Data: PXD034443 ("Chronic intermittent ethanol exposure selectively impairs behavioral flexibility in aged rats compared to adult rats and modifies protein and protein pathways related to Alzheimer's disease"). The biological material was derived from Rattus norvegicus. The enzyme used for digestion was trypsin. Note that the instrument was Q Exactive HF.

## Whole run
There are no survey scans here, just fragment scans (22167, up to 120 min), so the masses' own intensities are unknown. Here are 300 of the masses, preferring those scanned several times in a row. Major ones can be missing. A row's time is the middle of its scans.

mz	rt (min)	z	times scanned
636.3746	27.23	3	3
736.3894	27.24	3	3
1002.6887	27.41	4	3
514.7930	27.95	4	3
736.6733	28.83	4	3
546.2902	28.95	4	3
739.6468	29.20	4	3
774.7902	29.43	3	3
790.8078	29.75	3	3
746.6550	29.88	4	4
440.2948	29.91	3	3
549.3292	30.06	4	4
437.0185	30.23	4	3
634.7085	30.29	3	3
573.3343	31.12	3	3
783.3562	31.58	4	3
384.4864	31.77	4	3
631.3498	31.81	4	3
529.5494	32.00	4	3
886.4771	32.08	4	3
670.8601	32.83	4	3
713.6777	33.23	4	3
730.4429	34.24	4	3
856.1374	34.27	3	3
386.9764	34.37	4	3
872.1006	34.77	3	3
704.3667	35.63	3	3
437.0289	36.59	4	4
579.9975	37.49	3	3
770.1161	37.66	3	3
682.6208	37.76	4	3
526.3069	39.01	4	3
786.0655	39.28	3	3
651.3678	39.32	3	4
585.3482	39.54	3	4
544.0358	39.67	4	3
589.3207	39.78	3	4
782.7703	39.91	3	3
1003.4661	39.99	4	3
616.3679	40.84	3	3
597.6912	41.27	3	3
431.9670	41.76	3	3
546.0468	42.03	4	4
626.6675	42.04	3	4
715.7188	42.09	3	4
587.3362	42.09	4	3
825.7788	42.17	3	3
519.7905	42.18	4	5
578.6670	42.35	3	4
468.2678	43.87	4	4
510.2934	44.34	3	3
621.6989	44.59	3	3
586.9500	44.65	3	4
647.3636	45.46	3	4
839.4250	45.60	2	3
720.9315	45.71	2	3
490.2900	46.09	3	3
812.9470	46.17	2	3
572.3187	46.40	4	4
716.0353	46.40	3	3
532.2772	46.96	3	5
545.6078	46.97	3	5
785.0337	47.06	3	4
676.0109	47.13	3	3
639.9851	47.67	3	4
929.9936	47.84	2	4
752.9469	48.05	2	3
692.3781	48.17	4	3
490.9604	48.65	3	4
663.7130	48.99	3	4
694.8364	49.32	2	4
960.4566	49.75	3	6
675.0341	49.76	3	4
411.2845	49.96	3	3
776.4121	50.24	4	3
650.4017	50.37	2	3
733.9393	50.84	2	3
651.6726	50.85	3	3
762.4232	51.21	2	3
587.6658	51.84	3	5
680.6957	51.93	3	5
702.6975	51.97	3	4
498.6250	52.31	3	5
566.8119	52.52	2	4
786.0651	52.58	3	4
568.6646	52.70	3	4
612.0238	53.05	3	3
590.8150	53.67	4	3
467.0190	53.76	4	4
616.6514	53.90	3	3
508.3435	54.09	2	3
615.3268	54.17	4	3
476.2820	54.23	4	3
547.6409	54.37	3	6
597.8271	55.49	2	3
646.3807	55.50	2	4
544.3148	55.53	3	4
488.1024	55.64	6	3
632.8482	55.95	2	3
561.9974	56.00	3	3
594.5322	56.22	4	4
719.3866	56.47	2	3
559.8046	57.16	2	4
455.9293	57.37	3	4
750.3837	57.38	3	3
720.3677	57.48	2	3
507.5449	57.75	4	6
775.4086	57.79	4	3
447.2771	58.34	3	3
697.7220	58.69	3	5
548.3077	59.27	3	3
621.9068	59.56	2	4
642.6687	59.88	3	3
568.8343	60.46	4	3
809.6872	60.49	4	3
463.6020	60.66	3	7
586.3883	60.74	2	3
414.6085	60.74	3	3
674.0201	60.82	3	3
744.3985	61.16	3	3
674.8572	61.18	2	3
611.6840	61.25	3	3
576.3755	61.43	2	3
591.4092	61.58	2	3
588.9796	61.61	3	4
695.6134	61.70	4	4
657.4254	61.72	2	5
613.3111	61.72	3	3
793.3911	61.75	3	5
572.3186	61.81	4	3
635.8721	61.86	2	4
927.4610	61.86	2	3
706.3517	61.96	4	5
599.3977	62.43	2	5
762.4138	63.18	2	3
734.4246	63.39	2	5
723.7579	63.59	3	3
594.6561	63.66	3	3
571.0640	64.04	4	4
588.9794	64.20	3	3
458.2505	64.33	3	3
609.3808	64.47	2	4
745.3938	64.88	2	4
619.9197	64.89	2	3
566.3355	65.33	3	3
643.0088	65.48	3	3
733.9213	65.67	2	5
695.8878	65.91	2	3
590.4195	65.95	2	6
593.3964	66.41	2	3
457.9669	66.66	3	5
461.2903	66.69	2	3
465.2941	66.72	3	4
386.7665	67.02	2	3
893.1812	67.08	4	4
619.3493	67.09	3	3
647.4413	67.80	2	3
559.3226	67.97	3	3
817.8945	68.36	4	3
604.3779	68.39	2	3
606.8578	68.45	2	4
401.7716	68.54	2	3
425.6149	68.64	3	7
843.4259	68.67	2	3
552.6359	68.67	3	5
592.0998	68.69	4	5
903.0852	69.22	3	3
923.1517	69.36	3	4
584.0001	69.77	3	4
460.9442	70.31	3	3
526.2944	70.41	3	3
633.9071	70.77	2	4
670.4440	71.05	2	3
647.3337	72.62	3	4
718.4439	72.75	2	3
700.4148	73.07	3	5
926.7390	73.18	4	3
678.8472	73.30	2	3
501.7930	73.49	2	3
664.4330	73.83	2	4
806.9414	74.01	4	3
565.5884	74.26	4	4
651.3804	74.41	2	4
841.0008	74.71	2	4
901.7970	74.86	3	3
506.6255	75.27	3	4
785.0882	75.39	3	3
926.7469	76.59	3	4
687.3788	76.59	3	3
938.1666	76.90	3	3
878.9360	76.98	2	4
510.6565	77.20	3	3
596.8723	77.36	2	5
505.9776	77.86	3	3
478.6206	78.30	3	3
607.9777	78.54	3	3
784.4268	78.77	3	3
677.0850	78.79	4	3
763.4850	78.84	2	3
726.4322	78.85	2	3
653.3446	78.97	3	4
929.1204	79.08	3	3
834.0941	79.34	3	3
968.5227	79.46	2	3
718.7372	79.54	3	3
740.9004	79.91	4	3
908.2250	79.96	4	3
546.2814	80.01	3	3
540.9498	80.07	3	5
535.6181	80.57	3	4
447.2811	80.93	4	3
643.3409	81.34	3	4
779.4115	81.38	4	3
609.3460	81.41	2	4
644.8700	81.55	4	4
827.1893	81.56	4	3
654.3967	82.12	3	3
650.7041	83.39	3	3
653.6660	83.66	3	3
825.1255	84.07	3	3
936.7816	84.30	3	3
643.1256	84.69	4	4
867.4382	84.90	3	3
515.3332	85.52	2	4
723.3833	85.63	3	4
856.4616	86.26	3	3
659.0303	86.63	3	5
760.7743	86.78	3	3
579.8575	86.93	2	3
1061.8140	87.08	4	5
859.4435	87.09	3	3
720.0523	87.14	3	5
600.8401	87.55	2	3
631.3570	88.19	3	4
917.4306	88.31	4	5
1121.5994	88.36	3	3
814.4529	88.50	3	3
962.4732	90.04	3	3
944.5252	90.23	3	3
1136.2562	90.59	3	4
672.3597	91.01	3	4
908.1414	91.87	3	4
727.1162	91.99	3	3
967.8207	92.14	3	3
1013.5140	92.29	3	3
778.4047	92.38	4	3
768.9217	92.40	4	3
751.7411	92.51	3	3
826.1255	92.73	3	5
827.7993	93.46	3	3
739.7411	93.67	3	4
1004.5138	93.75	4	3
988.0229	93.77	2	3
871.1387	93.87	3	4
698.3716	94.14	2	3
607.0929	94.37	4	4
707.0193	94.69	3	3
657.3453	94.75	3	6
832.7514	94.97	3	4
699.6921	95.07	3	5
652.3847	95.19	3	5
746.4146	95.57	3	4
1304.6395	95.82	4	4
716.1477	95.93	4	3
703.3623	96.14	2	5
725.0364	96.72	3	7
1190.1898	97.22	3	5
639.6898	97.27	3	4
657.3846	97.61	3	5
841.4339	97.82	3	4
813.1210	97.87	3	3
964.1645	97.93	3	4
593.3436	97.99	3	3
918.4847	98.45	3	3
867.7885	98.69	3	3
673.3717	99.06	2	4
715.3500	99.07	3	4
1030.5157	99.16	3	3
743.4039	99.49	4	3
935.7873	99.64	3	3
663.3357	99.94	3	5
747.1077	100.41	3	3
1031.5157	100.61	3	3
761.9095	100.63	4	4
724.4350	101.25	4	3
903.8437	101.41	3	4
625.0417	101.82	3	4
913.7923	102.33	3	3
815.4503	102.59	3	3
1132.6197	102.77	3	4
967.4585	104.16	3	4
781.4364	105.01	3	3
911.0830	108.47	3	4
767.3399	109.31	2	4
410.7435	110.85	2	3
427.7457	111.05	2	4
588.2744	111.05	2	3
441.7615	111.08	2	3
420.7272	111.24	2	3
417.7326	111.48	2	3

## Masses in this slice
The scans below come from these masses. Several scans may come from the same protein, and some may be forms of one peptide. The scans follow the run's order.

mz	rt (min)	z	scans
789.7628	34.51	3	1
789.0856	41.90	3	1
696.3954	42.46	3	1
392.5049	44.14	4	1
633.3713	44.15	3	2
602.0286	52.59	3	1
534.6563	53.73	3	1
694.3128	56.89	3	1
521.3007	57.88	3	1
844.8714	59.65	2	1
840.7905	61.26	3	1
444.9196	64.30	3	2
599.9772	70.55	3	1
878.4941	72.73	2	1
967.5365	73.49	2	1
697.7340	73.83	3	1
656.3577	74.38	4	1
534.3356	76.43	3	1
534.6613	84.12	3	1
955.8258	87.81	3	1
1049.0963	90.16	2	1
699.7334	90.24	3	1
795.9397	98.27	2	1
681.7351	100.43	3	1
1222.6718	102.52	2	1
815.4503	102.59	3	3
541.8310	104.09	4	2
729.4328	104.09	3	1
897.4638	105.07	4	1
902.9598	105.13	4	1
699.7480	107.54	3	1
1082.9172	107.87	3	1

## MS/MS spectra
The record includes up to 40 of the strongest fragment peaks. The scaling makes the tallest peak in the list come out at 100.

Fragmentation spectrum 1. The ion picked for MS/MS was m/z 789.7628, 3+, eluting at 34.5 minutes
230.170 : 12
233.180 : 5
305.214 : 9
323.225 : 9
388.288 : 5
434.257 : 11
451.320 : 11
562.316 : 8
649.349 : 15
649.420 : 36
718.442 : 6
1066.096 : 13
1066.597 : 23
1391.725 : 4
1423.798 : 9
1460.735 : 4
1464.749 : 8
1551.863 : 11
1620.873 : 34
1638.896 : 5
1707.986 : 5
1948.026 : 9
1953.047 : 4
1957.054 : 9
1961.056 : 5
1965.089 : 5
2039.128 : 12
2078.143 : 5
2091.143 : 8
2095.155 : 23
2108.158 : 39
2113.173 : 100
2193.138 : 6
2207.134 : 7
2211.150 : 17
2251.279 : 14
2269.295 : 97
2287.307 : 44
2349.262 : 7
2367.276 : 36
Call: [+304.2071]-EQSPTSGK[+304.2071]QS[+79.9663]PTK[+304.2071], 0.98
Source protein: Nitric oxide synthase 1 (Nos1, P29476)
Peak labels: 451.320: y1, 649.420: y3, 434.257: b1, 562.316: b2, 649.349: b3, 1423.798: b8, 1551.863: b9, 718.442: y4-H3PO4, 1707.986: y11-H3PO4, 1620.873: b10-H3PO4, 2367.276: prec, 305.214: whole tag

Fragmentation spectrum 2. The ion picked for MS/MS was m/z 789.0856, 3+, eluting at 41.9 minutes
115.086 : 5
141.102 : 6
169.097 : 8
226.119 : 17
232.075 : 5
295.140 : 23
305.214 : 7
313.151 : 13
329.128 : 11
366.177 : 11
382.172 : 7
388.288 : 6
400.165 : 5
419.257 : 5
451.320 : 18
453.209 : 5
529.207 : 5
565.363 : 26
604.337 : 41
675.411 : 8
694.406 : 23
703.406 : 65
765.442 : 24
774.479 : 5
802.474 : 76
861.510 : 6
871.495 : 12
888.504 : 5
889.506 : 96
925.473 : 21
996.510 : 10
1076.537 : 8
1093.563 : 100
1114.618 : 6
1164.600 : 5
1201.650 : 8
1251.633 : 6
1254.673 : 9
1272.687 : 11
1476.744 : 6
Call: [+304.2071]-NGQVVSPQSAPAC[+57.0215]AENK[+304.2071], 0.99
Source protein: Sodium-driven chloride bicarbonate exchanger (Slc4a10, Q80ZA5)
Peak labels: 451.320: y1, 565.363: y2, 694.406: y3, 765.442: y4, 925.473: y5, 996.510: y6, 1093.563: y7, 1164.600: y8, 1251.633: y9, 1476.744: y11, 419.257: b1, 604.337: b3, 703.406: b4, 802.474: b5, 889.506: b6, 1114.618: b8, 1201.650: b9, 1272.687: b10, 1076.537: y7-NH3, 871.495: b6-H2O, 1254.673: b10-H2O, 675.411: a4, 774.479: a5, 861.510: a6, 141.102: internal AP-CO, 169.097: internal AP, 226.119: internal PQ, 232.075: internal AC[+57.0215], 295.140: internal SPQ-H2O, 313.151: internal SPQ, 329.128: internal PAC[+57.0215], 400.165: internal APAC[+57.0215], 529.207: internal PAC[+57.0215]AE, 305.214: whole tag

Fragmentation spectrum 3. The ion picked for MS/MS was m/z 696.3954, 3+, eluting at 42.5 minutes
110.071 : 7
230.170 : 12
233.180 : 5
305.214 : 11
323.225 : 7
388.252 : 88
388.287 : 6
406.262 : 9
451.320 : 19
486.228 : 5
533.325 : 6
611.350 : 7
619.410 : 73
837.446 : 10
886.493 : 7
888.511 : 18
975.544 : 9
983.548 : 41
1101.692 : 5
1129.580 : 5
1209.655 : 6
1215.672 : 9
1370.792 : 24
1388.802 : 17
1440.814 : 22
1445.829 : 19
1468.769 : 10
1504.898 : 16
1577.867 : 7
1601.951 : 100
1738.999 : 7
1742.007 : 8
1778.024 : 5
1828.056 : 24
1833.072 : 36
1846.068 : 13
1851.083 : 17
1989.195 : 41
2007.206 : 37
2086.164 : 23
Call: unassigned

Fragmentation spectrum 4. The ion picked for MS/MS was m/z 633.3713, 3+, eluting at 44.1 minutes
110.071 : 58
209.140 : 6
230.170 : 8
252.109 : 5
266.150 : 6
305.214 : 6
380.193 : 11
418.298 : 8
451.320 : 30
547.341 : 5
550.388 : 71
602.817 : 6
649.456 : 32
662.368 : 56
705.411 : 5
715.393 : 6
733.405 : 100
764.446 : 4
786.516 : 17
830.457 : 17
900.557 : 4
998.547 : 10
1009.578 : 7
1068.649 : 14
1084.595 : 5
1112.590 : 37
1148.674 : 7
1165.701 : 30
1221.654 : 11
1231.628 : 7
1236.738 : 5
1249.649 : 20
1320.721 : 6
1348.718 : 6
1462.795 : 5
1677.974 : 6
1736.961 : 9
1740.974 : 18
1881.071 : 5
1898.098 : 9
Call: [+304.2071]-LEDAPPANHVVK[+304.2071], 0.99
Source protein: Nitric oxide synthase 1 (Nos1, P29476)
Peak labels: 451.320: y1, 550.388: y2, 649.456: y3, 786.516: y4, 900.557: y5, 1068.649: y7, 1165.701: y8, 1236.738: y9, 418.298: b1, 547.341: b2, 662.368: b3, 733.405: b4, 830.457: b5, 998.547: b7, 1112.590: b8, 1249.649: b9, 1348.718: b10, 1148.674: y8-NH3, 1462.795: y11-H2O, 715.393: b4-H2O, 1231.628: b9-H2O, 705.411: a4, 1084.595: a8, 1221.654: a9, 1320.721: a10, 1898.098: prec, 252.109: internal NH, 266.150: internal APP, 380.193: internal PPAN, 110.071: imm H, 305.214: whole tag

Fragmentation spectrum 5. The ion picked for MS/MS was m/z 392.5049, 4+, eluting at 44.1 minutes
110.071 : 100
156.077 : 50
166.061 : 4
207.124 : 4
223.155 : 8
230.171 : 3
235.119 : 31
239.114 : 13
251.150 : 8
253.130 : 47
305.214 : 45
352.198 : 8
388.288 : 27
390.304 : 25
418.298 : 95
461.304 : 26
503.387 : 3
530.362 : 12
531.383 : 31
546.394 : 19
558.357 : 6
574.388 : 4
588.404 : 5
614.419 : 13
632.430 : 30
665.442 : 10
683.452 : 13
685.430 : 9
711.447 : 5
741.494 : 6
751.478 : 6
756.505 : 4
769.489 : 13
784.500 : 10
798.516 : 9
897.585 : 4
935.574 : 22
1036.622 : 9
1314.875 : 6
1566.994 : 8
Call: [+304.2071]-LITHLK[+304.2071]PH, 0.99
Source protein: Receptor-type tyrosine-protein phosphatase S (Ptprs, Q64605)
Peak labels: 156.077: y1, 253.130: y2, 685.430: y3, 798.516: y4, 935.574: y5, 1036.622: y6, 418.298: b1, 531.383: b2, 632.430: b3, 769.489: b4, 1314.875: b6, 235.119: y2-H2O, 614.419: b3-H2O, 751.478: b4-H2O, 390.304: a1, 503.387: a2, 741.494: a4, 1566.994: prec, 223.155: internal HL-CO, 239.114: internal TH, 251.150: internal HL, 352.198: internal ITH, 530.362: internal K[+304.2071]P, 546.394: internal LK[+304.2071], 683.452: internal HLK[+304.2071], 784.500: internal THLK[+304.2071], 110.071: imm H, 305.214: whole tag

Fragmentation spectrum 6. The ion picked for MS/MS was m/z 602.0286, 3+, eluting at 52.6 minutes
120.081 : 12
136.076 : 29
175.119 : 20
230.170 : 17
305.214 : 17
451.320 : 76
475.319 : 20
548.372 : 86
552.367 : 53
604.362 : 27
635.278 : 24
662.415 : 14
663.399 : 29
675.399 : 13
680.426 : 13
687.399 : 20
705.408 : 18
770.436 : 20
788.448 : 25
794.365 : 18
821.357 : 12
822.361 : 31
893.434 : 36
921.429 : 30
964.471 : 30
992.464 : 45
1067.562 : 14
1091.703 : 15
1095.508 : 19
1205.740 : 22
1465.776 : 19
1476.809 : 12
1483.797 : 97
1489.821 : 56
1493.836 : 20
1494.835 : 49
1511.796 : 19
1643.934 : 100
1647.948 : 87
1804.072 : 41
Call: [+304.2071]-K[+304.2071]QINNIFYR, 0.90
Source protein: Serine/threonine-protein phosphatase 2A 56 kDa regulatory subunit (Ppp2r5c, A0A8I6A0C3)
Peak labels: 175.119: y1, 1067.562: y8, 1804.072: prec, 120.081: imm F, 136.076: imm Y, 305.214: whole tag

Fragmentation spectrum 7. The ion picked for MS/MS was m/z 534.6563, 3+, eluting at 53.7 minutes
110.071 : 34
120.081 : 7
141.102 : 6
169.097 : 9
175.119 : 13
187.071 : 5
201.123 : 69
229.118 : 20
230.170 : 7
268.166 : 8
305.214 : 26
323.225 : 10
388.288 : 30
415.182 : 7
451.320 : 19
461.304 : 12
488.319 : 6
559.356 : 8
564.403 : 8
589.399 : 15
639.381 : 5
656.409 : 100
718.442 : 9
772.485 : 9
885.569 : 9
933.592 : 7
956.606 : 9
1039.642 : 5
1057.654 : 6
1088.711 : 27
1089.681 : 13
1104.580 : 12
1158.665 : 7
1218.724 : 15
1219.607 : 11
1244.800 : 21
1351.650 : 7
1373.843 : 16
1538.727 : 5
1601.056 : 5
Call: DLEGVK[+304.2071]PAVLTR, 0.99
Source protein: Band 3 anion transport protein (Slc4a1, P23562)
Peak labels: 175.119: y1, 488.319: y4, 559.356: y5, 656.409: y6, 1088.711: y7, 1244.800: y9, 1373.843: y10, 229.118: b2, 415.182: b4, 639.381: y6-NH3, 201.123: a2, 141.102: internal PA-CO, 169.097: internal PA, 187.071: internal EG, 268.166: internal PAV, 589.399: internal GVK[+304.2071], 718.442: internal EGVK[+304.2071], 305.214: whole tag

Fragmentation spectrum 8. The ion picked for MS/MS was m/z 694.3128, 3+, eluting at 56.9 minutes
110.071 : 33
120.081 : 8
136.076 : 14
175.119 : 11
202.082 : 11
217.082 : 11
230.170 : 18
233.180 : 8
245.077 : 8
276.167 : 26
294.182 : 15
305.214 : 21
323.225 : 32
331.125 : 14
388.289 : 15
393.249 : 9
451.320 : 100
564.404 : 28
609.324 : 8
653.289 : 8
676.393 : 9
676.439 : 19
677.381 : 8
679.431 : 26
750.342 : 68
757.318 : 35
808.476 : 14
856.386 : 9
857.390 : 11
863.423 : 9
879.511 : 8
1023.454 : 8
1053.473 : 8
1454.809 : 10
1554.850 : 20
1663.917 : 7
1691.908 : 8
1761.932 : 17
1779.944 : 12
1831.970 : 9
Call: NSEVVAGTGDQC[+57.0215]LPFDDTR, 0.90
Source protein: Teneurin transmembrane protein 4 (Tenm4, A0ABK0LJN5)
Peak labels: 175.119: y1, 276.167: y2, 653.289: y5, 750.342: y6, 863.423: y7, 1023.454: y8, 202.082: b2, 331.125: b3, 120.081: imm F

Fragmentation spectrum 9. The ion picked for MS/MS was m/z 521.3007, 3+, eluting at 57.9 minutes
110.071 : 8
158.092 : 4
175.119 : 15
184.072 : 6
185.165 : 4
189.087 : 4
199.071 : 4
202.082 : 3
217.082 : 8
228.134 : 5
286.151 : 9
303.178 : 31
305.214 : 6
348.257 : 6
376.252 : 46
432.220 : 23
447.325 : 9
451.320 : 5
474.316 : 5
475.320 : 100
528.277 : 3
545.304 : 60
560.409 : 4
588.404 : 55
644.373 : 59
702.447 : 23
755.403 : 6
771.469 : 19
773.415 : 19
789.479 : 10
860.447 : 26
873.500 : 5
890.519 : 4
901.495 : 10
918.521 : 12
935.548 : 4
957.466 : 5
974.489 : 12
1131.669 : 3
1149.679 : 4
Call: [+304.2071]-AVLNSEVLEQR, 0.99
Source protein: Shootin-1 (Shtn1, A0MZ67)
Peak labels: 175.119: y1, 303.178: y2, 432.220: y3, 545.304: y4, 644.373: y5, 773.415: y6, 860.447: y7, 974.489: y8, 376.252: b1, 475.320: b2, 588.404: b3, 702.447: b4, 789.479: b5, 918.521: b6, 158.092: y1-NH3, 286.151: y2-NH3, 528.277: y4-NH3, 755.403: y6-H2O, 957.466: y8-NH3, 771.469: b5-H2O, 901.495: b6-NH3, 348.257: a1, 447.325: a2, 560.409: a3, 184.072: internal NS-H2O, 189.087: internal SE-CO, 199.071: internal SE-H2O, 202.082: internal NS, 217.082: internal SE, 228.134: internal LN, 305.214: whole tag

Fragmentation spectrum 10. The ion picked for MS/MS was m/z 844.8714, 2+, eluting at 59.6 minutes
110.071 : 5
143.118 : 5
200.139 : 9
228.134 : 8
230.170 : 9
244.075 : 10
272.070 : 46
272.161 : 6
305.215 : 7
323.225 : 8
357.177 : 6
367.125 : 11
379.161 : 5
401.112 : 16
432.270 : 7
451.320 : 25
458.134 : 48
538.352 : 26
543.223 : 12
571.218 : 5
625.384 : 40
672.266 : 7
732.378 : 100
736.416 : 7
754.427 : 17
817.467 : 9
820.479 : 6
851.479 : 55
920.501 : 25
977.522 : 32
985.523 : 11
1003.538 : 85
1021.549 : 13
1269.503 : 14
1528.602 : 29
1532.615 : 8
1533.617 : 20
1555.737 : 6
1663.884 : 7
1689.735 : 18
Call: [+304.2071]-DSYFFTC[+57.0215]EC[+57.0215]R, 0.60
Source protein: N-lysine methyltransferase SMYD2 (Smyd2, Q7M6Z3), if the peptide is right
Peak labels: 1269.503: y9, 305.215: whole tag

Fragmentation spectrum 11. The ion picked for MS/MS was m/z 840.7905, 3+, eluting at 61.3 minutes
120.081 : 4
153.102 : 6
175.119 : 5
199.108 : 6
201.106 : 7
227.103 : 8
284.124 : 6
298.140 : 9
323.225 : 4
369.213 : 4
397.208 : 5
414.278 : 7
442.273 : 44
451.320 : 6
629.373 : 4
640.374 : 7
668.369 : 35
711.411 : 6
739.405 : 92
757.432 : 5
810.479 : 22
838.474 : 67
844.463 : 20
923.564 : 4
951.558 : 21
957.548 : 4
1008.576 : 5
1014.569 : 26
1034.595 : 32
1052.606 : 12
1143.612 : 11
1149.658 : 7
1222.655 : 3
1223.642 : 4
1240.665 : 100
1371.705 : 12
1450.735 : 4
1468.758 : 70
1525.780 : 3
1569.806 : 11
Call: [+304.2071]-HPEAVLTPMPEGLSQQQVVR, 0.99
Source protein: Rho guanine nucleotide exchange factor 10 (Arhgef10, A6IWD5)
Peak labels: 175.119: y1, 629.373: y5, 757.432: y6, 844.463: y7, 957.548: y8, 1014.569: y9, 1143.612: y10, 1240.665: y11, 1371.705: y12, 1468.758: y13, 1569.806: y14, 442.273: b1, 668.369: b3, 739.405: b4, 838.474: b5, 951.558: b6, 1052.606: b7, 1149.658: b8, 1222.655: y11-H2O, 1223.642: y11-NH3, 1450.735: y13-H2O, 1034.595: b7-H2O, 414.278: a1, 640.374: a3, 711.411: a4, 810.479: a5, 923.564: a6, 199.108: internal TP, 227.103: internal PE, 284.124: internal PEG, 298.140: internal PEA, 397.208: internal PEAV

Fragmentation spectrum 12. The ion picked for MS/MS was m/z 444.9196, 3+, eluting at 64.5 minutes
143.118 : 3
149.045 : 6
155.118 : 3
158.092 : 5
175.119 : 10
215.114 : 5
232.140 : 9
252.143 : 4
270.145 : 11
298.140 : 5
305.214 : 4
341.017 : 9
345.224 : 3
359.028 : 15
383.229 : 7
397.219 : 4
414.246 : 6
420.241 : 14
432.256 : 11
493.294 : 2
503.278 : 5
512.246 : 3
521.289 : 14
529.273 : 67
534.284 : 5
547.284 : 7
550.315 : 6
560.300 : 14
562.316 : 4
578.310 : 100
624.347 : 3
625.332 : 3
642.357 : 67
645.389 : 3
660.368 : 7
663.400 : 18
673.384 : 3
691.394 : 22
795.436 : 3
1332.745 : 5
Call: [+304.2071]-DTAIPENIR, 0.40
Source protein: Ciliary microtubule inner protein 4 (Cimip4, Q6AY51), if the peptide is right
Peak labels: 175.119: y1, 420.241: b1, 521.289: b2, 158.092: y1-NH3, 795.436: y7-NH3, 503.278: b2-H2O, 493.294: a2, 1332.745: prec, 305.214: whole tag

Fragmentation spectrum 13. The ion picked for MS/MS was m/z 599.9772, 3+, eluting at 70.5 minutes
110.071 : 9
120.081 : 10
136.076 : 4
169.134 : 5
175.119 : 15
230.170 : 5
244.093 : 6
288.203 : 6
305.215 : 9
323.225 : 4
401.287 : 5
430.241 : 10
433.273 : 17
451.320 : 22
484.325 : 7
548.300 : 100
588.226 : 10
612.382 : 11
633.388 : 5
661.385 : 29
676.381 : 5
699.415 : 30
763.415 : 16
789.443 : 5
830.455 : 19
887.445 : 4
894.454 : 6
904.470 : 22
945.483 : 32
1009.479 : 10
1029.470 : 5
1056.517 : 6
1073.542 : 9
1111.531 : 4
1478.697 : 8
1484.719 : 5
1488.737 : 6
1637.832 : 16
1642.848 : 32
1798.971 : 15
Call: [+304.2071]-QDLQDMSQM[+15.9949]ILR, 0.99
Source protein: Protein-arginine deiminase type-2 (Padi2, P20717)
Peak labels: 175.119: y1, 288.203: y2, 401.287: y3, 676.381: y5, 763.415: y6, 894.454: y7, 1009.479: y8, 433.273: b1, 548.300: b2, 661.385: b3, 789.443: b4, 904.470: b5, 484.325: y4-CH4SO, 612.382: y5-CH4SO, 699.415: y6-CH4SO, 830.455: y7-CH4SO, 945.483: y8-CH4SO, 1073.542: y9-CH4SO, 887.445: b5-NH3, 633.388: a3, 244.093: internal QD, 305.215: whole tag

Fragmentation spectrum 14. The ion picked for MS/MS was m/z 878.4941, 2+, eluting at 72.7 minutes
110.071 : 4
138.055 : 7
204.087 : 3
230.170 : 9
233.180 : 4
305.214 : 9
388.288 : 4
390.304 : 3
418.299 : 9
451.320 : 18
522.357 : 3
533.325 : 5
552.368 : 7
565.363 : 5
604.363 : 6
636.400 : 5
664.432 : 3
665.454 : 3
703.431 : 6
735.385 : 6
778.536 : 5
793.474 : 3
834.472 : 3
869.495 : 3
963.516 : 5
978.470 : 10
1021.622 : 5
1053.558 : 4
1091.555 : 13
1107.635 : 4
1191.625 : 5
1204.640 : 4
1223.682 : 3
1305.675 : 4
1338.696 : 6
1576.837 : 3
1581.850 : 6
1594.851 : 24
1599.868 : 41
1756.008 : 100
Call: [+304.2071]-LGEVMEEVNK[+304.2071], 0.99
Source protein: Shootin-1 (Shtn1, A0MZ67)
Peak labels: 451.320: y1, 565.363: y2, 664.432: y3, 793.474: y4, 1053.558: y6, 1338.696: y9, 418.299: b1, 604.363: b3, 703.431: b4, 834.472: b5, 963.516: b6, 1191.625: b8, 1305.675: b9, 390.304: a1, 869.495: prec-H2O++, 305.214: whole tag

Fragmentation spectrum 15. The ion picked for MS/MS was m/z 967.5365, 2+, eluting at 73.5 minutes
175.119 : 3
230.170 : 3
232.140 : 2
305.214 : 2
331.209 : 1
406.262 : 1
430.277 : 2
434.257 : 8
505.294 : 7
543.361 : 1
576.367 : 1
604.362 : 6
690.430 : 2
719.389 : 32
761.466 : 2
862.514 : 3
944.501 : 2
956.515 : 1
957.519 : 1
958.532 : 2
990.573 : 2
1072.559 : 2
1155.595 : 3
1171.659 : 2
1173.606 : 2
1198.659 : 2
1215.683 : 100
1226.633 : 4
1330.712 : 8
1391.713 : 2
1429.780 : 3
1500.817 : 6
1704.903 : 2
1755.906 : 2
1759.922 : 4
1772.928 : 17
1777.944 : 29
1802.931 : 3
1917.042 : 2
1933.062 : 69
Call: [+304.2071]-EAVDPQQTAFIVVGR, 0.99
Source protein: Phosphoacetylglucosamine mutase (Pgm3, A6I1U8)
Peak labels: 175.119: y1, 232.140: y2, 331.209: y3, 430.277: y4, 543.361: y5, 690.430: y6, 761.466: y7, 862.514: y8, 990.573: y9, 1215.683: y11, 1330.712: y12, 1429.780: y13, 1500.817: y14, 434.257: b1, 505.294: b2, 604.362: b3, 719.389: b4, 944.501: b6, 1072.559: b7, 1173.606: b8, 1391.713: b10, 1198.659: y11-NH3, 1155.595: b8-H2O, 1226.633: b9-H2O, 406.262: a1, 576.367: a3, 958.532: prec-H2O++, 305.214: whole tag

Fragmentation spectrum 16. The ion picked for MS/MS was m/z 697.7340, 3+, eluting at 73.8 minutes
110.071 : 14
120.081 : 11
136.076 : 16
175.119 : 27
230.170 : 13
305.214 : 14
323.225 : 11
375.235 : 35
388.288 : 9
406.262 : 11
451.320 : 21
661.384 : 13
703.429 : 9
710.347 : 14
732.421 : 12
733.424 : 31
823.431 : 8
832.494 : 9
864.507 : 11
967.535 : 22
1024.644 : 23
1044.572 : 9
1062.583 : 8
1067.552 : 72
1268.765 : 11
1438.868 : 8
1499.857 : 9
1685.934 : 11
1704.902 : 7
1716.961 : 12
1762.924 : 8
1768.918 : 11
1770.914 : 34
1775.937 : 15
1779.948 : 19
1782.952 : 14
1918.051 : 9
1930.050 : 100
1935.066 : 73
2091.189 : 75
Call: [+304.2071]-TWK[+304.2071]PFIGYDSLR, 0.99
Source protein: DDHD domain containing 1 (Ddhd1, A0A8I5ZSB2)
Peak labels: 175.119: y1, 375.235: y3, 710.347: y6, 823.431: y7, 1067.552: y9, 1499.857: y10, 1685.934: y11, 406.262: b1, 1024.644: b3, 1268.765: b5, 1438.868: b7, 1716.961: b9, 2091.189: prec, 120.081: imm F, 136.076: imm Y, 305.214: whole tag

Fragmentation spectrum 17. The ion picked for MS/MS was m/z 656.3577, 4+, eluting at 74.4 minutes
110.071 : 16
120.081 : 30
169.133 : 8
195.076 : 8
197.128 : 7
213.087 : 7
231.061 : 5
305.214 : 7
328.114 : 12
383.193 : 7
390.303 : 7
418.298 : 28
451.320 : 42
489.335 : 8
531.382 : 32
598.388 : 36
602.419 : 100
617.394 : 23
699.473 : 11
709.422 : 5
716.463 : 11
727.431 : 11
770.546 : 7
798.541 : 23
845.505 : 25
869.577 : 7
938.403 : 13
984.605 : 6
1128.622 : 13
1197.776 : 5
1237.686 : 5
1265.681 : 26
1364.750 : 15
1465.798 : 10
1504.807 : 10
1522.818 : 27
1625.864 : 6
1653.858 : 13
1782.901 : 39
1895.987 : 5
Call: [+304.2071]-LAQVEPGEHVTGMELEFK[+304.2071], 0.99
Source protein: Receptor-type tyrosine-protein phosphatase S (Ptprs, Q64605)
Peak labels: 451.320: y1, 598.388: y2, 727.431: y3, 418.298: b1, 489.335: b2, 617.394: b3, 716.463: b4, 845.505: b5, 1128.622: b8, 1265.681: b9, 1364.750: b10, 1465.798: b11, 1522.818: b12, 1653.858: b13, 1782.901: b14, 1895.987: b15, 709.422: y3-H2O, 1504.807: b12-H2O, 390.303: a1, 1237.686: a9, 1625.864: a13, 383.193: internal VEPG, 110.071: imm H, 120.081: imm F, 305.214: whole tag

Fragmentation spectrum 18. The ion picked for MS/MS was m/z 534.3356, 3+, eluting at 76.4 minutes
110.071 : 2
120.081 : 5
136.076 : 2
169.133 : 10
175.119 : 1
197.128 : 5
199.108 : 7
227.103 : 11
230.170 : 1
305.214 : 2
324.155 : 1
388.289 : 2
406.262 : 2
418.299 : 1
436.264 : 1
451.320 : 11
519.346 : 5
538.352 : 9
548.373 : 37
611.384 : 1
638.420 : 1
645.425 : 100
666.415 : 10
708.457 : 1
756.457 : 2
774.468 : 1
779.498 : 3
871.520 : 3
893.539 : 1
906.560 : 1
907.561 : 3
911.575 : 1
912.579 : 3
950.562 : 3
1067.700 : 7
Call: [+304.2071]-TLFINGISK[+304.2071], 0.99
Source protein: Transmembrane protein 63B (Tmem63b, A0ABK0LLA6)
Peak labels: 451.320: y1, 538.352: y2, 708.457: y4, 406.262: b1, 519.346: b2, 666.415: b3, 779.498: b4, 893.539: b5, 950.562: b6, 638.420: a3, 120.081: imm F, 305.214: whole tag

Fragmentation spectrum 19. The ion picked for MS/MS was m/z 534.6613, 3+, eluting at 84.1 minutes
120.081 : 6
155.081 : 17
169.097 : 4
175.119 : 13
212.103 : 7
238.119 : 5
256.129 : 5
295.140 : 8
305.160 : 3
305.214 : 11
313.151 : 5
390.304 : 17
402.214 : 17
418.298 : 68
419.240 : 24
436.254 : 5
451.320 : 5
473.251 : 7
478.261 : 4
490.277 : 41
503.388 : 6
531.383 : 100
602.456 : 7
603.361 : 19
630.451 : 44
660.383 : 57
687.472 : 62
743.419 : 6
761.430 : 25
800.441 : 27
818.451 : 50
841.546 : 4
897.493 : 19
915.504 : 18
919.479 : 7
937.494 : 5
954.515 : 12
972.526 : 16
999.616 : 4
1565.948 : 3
Call: [+304.2071]-ILVGPGTGIAPFR, 0.99
Source protein: Nitric oxide synthase 1 (Nos1, P29476) (or a close relative)
Peak labels: 175.119: y1, 419.240: y3, 490.277: y4, 603.361: y5, 660.383: y6, 761.430: y7, 818.451: y8, 915.504: y9, 972.526: y10, 418.298: b1, 531.383: b2, 630.451: b3, 687.472: b4, 841.546: b6, 999.616: b8, 305.160: y2-NH3, 402.214: y3-NH3, 473.251: y4-NH3, 743.419: y7-H2O, 800.441: y8-H2O, 897.493: y9-H2O, 954.515: y10-H2O, 390.304: a1, 503.388: a2, 602.456: a3, 155.081: internal GP, 169.097: internal AP, 212.103: internal GPG, 238.119: internal PGT-H2O, 256.129: internal PGT, 313.151: internal GPGT, 120.081: imm F, 305.214: whole tag

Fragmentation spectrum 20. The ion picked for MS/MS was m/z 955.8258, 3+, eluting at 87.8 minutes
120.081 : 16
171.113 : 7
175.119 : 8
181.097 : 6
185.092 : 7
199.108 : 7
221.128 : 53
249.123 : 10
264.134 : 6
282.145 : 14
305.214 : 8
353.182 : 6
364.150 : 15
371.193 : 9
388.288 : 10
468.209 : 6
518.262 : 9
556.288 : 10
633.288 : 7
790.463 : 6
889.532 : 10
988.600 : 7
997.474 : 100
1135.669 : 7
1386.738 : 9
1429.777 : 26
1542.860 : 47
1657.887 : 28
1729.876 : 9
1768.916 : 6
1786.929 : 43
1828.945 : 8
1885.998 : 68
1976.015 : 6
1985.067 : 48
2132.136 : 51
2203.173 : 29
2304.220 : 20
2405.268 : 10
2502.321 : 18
Call: TFDPTTAFVVEDLK[+304.2071]PNTEYAFR, 0.99
Source protein: Receptor-type tyrosine-protein phosphatase S (Ptprs, Q64605)
Peak labels: 175.119: y1, 556.288: y4, 997.474: y8, 1429.777: y9, 1542.860: y10, 1657.887: y11, 1786.929: y12, 1885.998: y13, 1985.067: y14, 2132.136: y15, 2203.173: y16, 2304.220: y17, 2405.268: y18, 2502.321: y19, 249.123: b2, 364.150: b3, 1768.916: y12-H2O, 221.128: a2, 171.113: internal PT-CO, 181.097: internal PT-H2O, 199.108: internal PT, 371.193: internal PTTA, 518.262: internal PTTAF, 790.463: internal EDLK[+304.2071], 120.081: imm F, 305.214: whole tag

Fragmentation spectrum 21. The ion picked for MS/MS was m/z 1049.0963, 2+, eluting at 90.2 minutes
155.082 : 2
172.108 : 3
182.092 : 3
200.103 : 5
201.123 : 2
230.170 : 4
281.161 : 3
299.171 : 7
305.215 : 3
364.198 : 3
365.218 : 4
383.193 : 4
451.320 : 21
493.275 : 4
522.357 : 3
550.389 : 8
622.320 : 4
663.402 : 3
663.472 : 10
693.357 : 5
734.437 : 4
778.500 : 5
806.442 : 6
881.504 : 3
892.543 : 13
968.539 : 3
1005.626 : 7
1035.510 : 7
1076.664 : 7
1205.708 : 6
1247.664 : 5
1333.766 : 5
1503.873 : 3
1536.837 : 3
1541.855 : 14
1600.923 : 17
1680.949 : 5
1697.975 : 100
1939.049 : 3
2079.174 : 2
Call: QAVTPPGLQEAINDLVK[+304.2071], 0.99
Source protein: Phosphoacetylglucosamine mutase (Pgm3, A6I1U8)
Peak labels: 451.320: y1, 550.389: y2, 663.472: y3, 778.500: y4, 892.543: y5, 1005.626: y6, 1076.664: y7, 1205.708: y8, 1333.766: y9, 1503.873: y11, 1600.923: y12, 1697.975: y13, 200.103: b2, 299.171: b3, 1680.949: y13-NH3, 182.092: b2-H2O, 281.161: b3-H2O, 383.193: b4-NH3, 172.108: a2, 155.082: internal PG, 201.123: internal VT, 365.218: internal PPGL, 493.275: internal PPGLQ, 622.320: internal PPGLQE, 305.215: whole tag

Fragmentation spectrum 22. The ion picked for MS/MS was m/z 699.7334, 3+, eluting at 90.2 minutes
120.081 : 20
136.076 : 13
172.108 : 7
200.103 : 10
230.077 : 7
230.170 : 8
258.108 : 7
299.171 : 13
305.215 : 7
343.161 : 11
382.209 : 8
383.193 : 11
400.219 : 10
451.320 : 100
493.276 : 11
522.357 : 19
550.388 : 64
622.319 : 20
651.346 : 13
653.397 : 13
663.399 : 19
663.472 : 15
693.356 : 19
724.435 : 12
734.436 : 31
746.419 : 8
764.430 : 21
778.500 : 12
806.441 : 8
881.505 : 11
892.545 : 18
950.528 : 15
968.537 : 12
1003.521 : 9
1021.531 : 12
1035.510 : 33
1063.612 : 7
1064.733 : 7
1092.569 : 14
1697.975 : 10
The same neutral mass as scan 21, at another charge and at about the same time. The peaks in common include that scan's b2, b3, y1, y2, y3, y4, y5 and y13.
Call: QAVTPPGLQEAINDLVK[+304.2071], 0.99
Source protein: Phosphoacetylglucosamine mutase (Pgm3, A6I1U8)
Peak labels: 451.320: y1, 550.388: y2, 663.472: y3, 778.500: y4, 892.545: y5, 1697.975: y13, 200.103: b2, 299.171: b3, 400.219: b4, 651.346: b7, 764.430: b8, 1021.531: b10, 1092.569: b11, 382.209: b4-H2O, 383.193: b4-NH3, 746.419: b8-H2O, 1003.521: b10-H2O, 172.108: a2, 230.077: internal ND, 258.108: internal QE, 343.161: internal IND, 493.276: internal PPGLQ, 622.319: internal PPGLQE, 305.215: whole tag

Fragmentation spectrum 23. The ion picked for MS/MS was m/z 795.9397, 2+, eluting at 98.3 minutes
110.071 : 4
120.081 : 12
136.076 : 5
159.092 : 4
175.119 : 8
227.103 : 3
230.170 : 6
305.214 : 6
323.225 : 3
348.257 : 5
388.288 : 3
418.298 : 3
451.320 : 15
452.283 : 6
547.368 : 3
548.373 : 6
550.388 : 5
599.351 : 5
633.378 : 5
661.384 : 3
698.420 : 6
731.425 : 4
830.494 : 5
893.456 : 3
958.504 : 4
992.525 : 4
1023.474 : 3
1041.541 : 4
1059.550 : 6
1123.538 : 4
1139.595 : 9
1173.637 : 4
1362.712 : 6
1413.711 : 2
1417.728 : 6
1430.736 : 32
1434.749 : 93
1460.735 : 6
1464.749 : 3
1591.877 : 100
Call: [+304.2071]-FFVMETIIMR, 0.99
Source protein: Teneurin transmembrane protein 4 (Tenm4, A0ABK0LJN5)
Peak labels: 175.119: y1, 633.378: y5, 893.456: y7, 992.525: y8, 1139.595: y9, 452.283: b1, 599.351: b2, 698.420: b3, 958.504: b5, 1059.550: b6, 1041.541: b6-H2O, 120.081: imm F, 305.214: whole tag

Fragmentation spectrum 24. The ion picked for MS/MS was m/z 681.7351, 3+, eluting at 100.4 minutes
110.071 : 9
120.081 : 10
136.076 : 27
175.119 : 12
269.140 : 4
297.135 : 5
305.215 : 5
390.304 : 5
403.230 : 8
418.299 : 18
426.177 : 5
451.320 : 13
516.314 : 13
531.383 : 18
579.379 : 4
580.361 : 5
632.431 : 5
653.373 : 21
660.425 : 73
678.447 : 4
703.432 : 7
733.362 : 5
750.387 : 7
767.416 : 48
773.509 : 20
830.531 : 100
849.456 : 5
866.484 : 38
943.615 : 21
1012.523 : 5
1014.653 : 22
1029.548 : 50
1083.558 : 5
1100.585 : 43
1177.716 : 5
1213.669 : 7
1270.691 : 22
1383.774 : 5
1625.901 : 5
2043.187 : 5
Call: [+304.2071]-ILEIGLAYVNHLVER, 0.99
Source protein: Vacuolar protein sorting-associated protein 41 homolog (Vps41, A0A8I5ZWM9)
Peak labels: 175.119: y1, 403.230: y3, 516.314: y4, 653.373: y5, 767.416: y6, 866.484: y7, 1029.548: y8, 1100.585: y9, 1213.669: y10, 1270.691: y11, 1383.774: y12, 1625.901: y14, 418.299: b1, 531.383: b2, 660.425: b3, 773.509: b4, 830.531: b5, 943.615: b6, 1014.653: b7, 1177.716: b8, 750.387: y6-NH3, 849.456: y7-NH3, 1012.523: y8-NH3, 1083.558: y9-NH3, 390.304: a1, 632.431: a3, 2043.187: prec, 110.071: imm H, 136.076: imm Y, 305.215: whole tag

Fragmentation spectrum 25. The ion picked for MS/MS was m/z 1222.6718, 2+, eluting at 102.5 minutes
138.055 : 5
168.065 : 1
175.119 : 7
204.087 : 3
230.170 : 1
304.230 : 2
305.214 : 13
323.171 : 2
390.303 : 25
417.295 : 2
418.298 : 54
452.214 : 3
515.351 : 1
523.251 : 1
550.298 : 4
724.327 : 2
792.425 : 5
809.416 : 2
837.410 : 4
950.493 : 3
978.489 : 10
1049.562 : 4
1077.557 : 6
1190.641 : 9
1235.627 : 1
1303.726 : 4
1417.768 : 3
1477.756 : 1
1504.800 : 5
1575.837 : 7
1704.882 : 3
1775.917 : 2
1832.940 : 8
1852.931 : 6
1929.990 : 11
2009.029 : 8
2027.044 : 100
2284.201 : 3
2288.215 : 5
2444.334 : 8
Call: [+304.2071]-IPPGAEASNILVGELEFLDR, 0.99
Source protein: Sodium-driven chloride bicarbonate exchanger (Slc4a10, Q80ZA5)
Peak labels: 175.119: y1, 550.298: y4, 792.425: y6, 978.489: y8, 1077.557: y9, 1190.641: y10, 1303.726: y11, 1417.768: y12, 1504.800: y13, 1575.837: y14, 1704.882: y15, 1775.917: y16, 1832.940: y17, 1929.990: y18, 2027.044: y19, 418.298: b1, 515.351: b2, 2009.029: y19-H2O, 390.303: a1, 2444.334: prec, 323.171: internal PPGA, 452.214: internal PPGAE, 523.251: internal PPGAEA, 305.214: whole tag

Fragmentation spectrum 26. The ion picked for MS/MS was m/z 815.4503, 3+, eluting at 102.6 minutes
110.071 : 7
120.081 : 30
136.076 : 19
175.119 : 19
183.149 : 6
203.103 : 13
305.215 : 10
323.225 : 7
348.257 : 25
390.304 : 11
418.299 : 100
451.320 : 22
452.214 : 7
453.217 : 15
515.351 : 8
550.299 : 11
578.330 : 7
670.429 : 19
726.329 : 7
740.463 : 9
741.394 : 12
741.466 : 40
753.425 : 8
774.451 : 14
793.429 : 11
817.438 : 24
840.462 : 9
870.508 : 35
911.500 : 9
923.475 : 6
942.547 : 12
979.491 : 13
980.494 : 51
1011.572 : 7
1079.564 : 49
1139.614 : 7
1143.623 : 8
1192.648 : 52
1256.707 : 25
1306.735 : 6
The same neutral mass as scan 25, in a different charge state and at about the same time. Shared peaks include that scan's b1, b2, y1 and y4.
Call: [+304.2071]-IPPGAEASNILVGELEFLDR, 0.90
Source protein: Sodium-driven chloride bicarbonate exchanger (Slc4a10, Q80ZA5)
Peak labels: 175.119: y1, 550.299: y4, 418.299: b1, 515.351: b2, 740.463: b5, 390.304: a1, 452.214: internal PPGAE, 120.081: imm F, 305.215: whole tag

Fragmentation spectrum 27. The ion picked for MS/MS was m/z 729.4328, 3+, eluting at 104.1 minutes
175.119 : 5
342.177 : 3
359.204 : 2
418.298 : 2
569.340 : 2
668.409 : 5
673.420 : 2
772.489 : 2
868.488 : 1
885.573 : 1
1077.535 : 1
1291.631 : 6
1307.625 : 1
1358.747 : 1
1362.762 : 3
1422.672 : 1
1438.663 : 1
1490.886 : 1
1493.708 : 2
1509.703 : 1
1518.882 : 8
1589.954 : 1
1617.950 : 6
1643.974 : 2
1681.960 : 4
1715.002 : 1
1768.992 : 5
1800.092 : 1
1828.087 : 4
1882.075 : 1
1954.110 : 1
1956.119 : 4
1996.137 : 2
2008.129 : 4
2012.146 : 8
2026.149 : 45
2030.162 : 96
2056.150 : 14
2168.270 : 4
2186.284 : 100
Call: [+304.2071]-LSPAVLLQGLAEVPIPSR with a sodium ion in place of a proton (+21.982 Da) (unlocalised), 0.90
Source protein: Sodium-driven chloride bicarbonate exchanger (Slc4a10, Q80ZA5)
Peak labels: 175.119: y1, 359.204: y3, 569.340: y5, 668.409: y6, 1681.960: y16, 1768.992: y17, 418.298: b1, 673.420: b4, 772.489: b5, 885.573: b6, 1518.882: b12, 1617.950: b13, 1715.002: b14, 1828.087: b15, 342.177: y3-NH3, 1490.886: a12, 1589.954: a13, 1800.092: a15, 2186.284: prec

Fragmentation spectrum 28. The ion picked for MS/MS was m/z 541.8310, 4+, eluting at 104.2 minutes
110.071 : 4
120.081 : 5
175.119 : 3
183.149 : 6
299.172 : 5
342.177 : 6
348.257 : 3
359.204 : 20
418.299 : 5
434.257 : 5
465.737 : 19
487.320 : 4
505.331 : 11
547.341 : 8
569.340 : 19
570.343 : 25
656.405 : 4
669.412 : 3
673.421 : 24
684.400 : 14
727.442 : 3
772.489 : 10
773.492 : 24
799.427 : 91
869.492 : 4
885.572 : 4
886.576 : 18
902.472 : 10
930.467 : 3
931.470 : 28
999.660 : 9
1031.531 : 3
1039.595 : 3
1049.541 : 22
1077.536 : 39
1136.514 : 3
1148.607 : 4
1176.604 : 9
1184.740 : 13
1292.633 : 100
Compared with scan 27, the neutral mass is about 21.98 Da lighter. Recurring here: scan 27's b1, b4, b5, b6, y1, y3 and y5.
Call: [+304.2071]-LSPAVLLQGLAEVPIPSR, 0.90
Source protein: Sodium-driven chloride bicarbonate exchanger (Slc4a10, Q80ZA5)
Peak labels: 175.119: y1, 359.204: y3, 569.340: y5, 418.299: b1, 505.331: b2, 673.421: b4, 772.489: b5, 885.572: b6, 342.177: y3-NH3, 487.320: b2-H2O

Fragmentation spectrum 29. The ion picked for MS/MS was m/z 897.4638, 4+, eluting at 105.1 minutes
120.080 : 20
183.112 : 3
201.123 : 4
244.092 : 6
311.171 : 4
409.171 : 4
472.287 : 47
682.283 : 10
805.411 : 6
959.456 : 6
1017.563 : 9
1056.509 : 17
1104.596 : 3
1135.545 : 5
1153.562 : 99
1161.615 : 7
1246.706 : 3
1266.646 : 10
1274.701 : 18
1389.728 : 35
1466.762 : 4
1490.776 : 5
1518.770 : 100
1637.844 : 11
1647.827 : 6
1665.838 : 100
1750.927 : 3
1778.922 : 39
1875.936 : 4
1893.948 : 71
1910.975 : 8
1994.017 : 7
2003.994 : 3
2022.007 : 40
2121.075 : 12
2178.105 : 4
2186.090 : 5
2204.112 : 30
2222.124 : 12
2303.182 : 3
Call: [+304.2071]-DRNDLVSGIDEFLDQVTVLPPGEWDPSIR, 0.99
Source protein: Sodium-driven chloride bicarbonate exchanger (Slc4a10, Q80ZA5)
Peak labels: 472.287: y4, 959.456: y8, 1056.509: y9, 1153.562: y10, 1266.646: y11, 1466.762: y13, 805.411: b4, 1017.563: b6, 1104.596: b7, 1161.615: b8, 1274.701: b9, 1389.728: b10, 1518.770: b11, 1665.838: b12, 1778.922: b13, 1893.948: b14, 2022.007: b15, 2121.075: b16, 2222.124: b17, 1135.545: y10-H2O, 1647.827: b12-H2O, 1875.936: b14-H2O, 2003.994: b15-H2O, 2204.112: b17-H2O, 2303.182: b18-H2O, 1246.706: a9, 1490.776: a11, 1637.844: a12, 1750.927: a13, 1994.017: a15, 183.112: internal VT-H2O, 201.123: internal VT, 244.092: internal DQ, 682.283: internal PPGEWD, 120.080: imm F

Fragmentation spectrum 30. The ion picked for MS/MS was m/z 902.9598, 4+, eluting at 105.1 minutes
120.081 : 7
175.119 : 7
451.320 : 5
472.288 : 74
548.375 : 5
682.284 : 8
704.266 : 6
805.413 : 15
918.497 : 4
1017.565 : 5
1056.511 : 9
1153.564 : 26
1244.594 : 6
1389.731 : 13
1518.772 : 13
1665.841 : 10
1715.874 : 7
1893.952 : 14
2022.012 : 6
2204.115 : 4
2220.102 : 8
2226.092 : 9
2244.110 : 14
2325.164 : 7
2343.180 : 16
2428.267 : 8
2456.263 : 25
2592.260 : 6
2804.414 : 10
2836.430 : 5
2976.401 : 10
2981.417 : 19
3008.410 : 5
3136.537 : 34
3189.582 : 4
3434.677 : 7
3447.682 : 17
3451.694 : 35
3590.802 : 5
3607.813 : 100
Call: unassigned

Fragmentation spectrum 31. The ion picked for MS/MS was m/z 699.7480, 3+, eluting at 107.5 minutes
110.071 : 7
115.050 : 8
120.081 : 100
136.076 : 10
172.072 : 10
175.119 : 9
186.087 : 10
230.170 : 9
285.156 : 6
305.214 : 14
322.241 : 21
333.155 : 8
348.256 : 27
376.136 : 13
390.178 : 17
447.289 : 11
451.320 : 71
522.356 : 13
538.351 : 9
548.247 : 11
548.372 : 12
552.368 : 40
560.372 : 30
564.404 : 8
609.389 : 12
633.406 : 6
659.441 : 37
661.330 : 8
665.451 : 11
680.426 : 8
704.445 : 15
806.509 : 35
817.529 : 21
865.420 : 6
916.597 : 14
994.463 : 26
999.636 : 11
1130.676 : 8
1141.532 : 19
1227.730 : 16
Call: [+304.2071]-AAIVFPM[+15.9949]MVLALVFVR, 0.55; or [+304.2071]-AAIVFPMM[+15.9949]VLALVFVR, 0.45
Source protein: Sodium-driven chloride bicarbonate exchanger (Slc4a10, Q80ZA5) (or a close relative)
Peak labels for the first candidate: 175.119: y1, 633.406: y5, 704.445: y6, 817.529: y7, 916.597: y8, 447.289: b2, 560.372: b3, 659.441: b4, 806.509: b5, 1130.676: y10-CH4SO, 1227.730: y11-CH4SO, 348.256: a1, 376.136: internal PM[+15.9949]M, 120.081: imm F, 305.214: whole tag

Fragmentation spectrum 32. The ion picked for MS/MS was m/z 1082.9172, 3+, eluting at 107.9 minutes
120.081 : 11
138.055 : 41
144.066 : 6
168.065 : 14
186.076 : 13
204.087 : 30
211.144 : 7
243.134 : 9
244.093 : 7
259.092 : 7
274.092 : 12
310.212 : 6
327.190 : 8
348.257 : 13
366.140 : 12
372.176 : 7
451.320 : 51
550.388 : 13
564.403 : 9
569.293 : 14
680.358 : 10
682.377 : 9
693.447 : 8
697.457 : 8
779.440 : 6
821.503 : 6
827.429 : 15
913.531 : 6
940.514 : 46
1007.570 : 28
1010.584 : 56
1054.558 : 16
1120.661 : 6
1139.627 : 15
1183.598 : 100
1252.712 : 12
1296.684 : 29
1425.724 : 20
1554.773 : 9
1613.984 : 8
Call: [+304.2071]-EVM[+15.9949]FLNELEEILDVIEPSEFVK[+304.2071], 0.99
Source protein: Serine/threonine-protein phosphatase 2A 56 kDa regulatory subunit (Ppp2r5c, A0A8I6A0C3)
Peak labels: 451.320: y1, 550.388: y2, 697.457: y3, 913.531: y5, 1010.584: y6, 1139.627: y7, 1252.712: y8, 680.358: b3, 827.429: b4, 940.514: b5, 1054.558: b6, 1183.598: b7, 1296.684: b8, 1425.724: b9, 1554.773: b10, 243.134: internal EL, 244.093: internal NE, 259.092: internal EE, 372.176: internal ELE, 120.081: imm F

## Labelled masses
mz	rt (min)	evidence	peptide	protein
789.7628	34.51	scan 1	[+304.2071]-EQSPTSGK[+304.2071]QS[+79.9663]PTK[+304.2071]	Nos1
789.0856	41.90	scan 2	[+304.2071]-NGQVVSPQSAPAC[+57.0215]AENK[+304.2071]	Slc4a10
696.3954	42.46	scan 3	not assigned	-
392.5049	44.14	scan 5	[+304.2071]-LITHLK[+304.2071]PH	Ptprs
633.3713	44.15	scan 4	[+304.2071]-LEDAPPANHVVK[+304.2071]	Nos1
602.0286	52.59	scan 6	[+304.2071]-K[+304.2071]QINNIFYR	Ppp2r5c
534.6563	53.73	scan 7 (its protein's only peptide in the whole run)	DLEGVK[+304.2071]PAVLTR	Slc4a1 (rests on one peptide)
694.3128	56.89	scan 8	NSEVVAGTGDQC[+57.0215]LPFDDTR	Tenm4
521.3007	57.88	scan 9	[+304.2071]-AVLNSEVLEQR	Shtn1
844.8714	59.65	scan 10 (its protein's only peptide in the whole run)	[+304.2071]-DSYFFTC[+57.0215]EC[+57.0215]R (uncertain)	Smyd2, if the peptide is right (rests on one peptide)
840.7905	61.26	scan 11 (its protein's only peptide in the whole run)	[+304.2071]-HPEAVLTPMPEGLSQQQVVR	Arhgef10 (rests on one peptide)
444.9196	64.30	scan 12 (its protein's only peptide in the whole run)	[+304.2071]-DTAIPENIR (only a guess)	Cimip4, if the peptide is right (rests on one peptide)
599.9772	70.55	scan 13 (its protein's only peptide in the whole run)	[+304.2071]-QDLQDMSQM[+15.9949]ILR	Padi2 (rests on one peptide)
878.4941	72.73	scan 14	[+304.2071]-LGEVMEEVNK[+304.2071]	Shtn1
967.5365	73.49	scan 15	[+304.2071]-EAVDPQQTAFIVVGR	Pgm3
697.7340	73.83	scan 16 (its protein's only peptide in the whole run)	[+304.2071]-TWK[+304.2071]PFIGYDSLR	Ddhd1 (rests on one peptide)
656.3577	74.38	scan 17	[+304.2071]-LAQVEPGEHVTGMELEFK[+304.2071]	Ptprs
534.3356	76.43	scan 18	[+304.2071]-TLFINGISK[+304.2071]	Tmem63b
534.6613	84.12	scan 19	[+304.2071]-ILVGPGTGIAPFR	Nos1 (or a close relative)
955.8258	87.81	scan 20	TFDPTTAFVVEDLK[+304.2071]PNTEYAFR	Ptprs
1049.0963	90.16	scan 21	QAVTPPGLQEAINDLVK[+304.2071]	Pgm3
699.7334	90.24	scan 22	QAVTPPGLQEAINDLVK[+304.2071]	Pgm3
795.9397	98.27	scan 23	[+304.2071]-FFVMETIIMR	Tenm4
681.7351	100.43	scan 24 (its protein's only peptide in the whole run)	[+304.2071]-ILEIGLAYVNHLVER	Vps41 (rests on one peptide)
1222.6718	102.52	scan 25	[+304.2071]-IPPGAEASNILVGELEFLDR	Slc4a10
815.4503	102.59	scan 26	[+304.2071]-IPPGAEASNILVGELEFLDR	Slc4a10
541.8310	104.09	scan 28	[+304.2071]-LSPAVLLQGLAEVPIPSR	Slc4a10
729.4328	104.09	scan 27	[+304.2071]-LSPAVLLQGLAEVPIPSR and a sodium ion in place of a proton (+21.982 Da), position not fixed by the fragments	Slc4a10
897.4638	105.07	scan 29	[+304.2071]-DRNDLVSGIDEFLDQVTVLPPGEWDPSIR	Slc4a10
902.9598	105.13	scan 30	not assigned	-
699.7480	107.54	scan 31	[+304.2071]-AAIVFPM[+15.9949]MVLALVFVR (site uncertain)	Slc4a10 (or a close relative)
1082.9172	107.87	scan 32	[+304.2071]-EVM[+15.9949]FLNELEEILDVIEPSEFVK[+304.2071]	Ppp2r5c

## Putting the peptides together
- Scans 1, 4 and 19: 3 peptides of Nitric oxide synthase 1 (Nos1, P29476). These scans cover residues 278-290, 1051-1062 and 1245-1257 of its 1429 residues. 1 of the peptides could also come from a close relative.
- Scans 2, 25, 26, 27, 28, 29 and 31: 5 peptides of Sodium-driven chloride bicarbonate exchanger (Slc4a10, Q80ZA5). These scans cover residues 255-271, 324-343, 351-368, 408-436 and 1004-1019 of its 1117 residues. 1 of the peptides could also come from a close relative.
- Scans 5, 17 and 20: 3 peptides of Receptor-type tyrosine-protein phosphatase S (Ptprs, Q64605). These scans cover residues 559-580, 1060-1067 and 1627-1644 of its 1907 residues.
- Scans 6 and 32: 2 peptides of Serine/threonine-protein phosphatase 2A 56 kDa regulatory subunit (Ppp2r5c, A0A8I6A0C3). These scans cover residues 202-210 and 301-322 of its 524 residues.
- Scans 8 and 23: 2 peptides of Teneurin transmembrane protein 4 (Tenm4, A0ABK0LJN5). These scans cover residues 1088-1097 and 1412-1430 of its 2864 residues.
- Scans 9 and 14: 2 peptides of Shootin-1 (Shtn1, A0MZ67). These scans cover residues 172-181 and 187-197 of its 633 residues.
- Scans 15, 21 and 22: 2 peptides of Phosphoacetylglucosamine mutase (Pgm3, A6I1U8). These scans cover residues 113-127 and 470-486 of its 552 residues.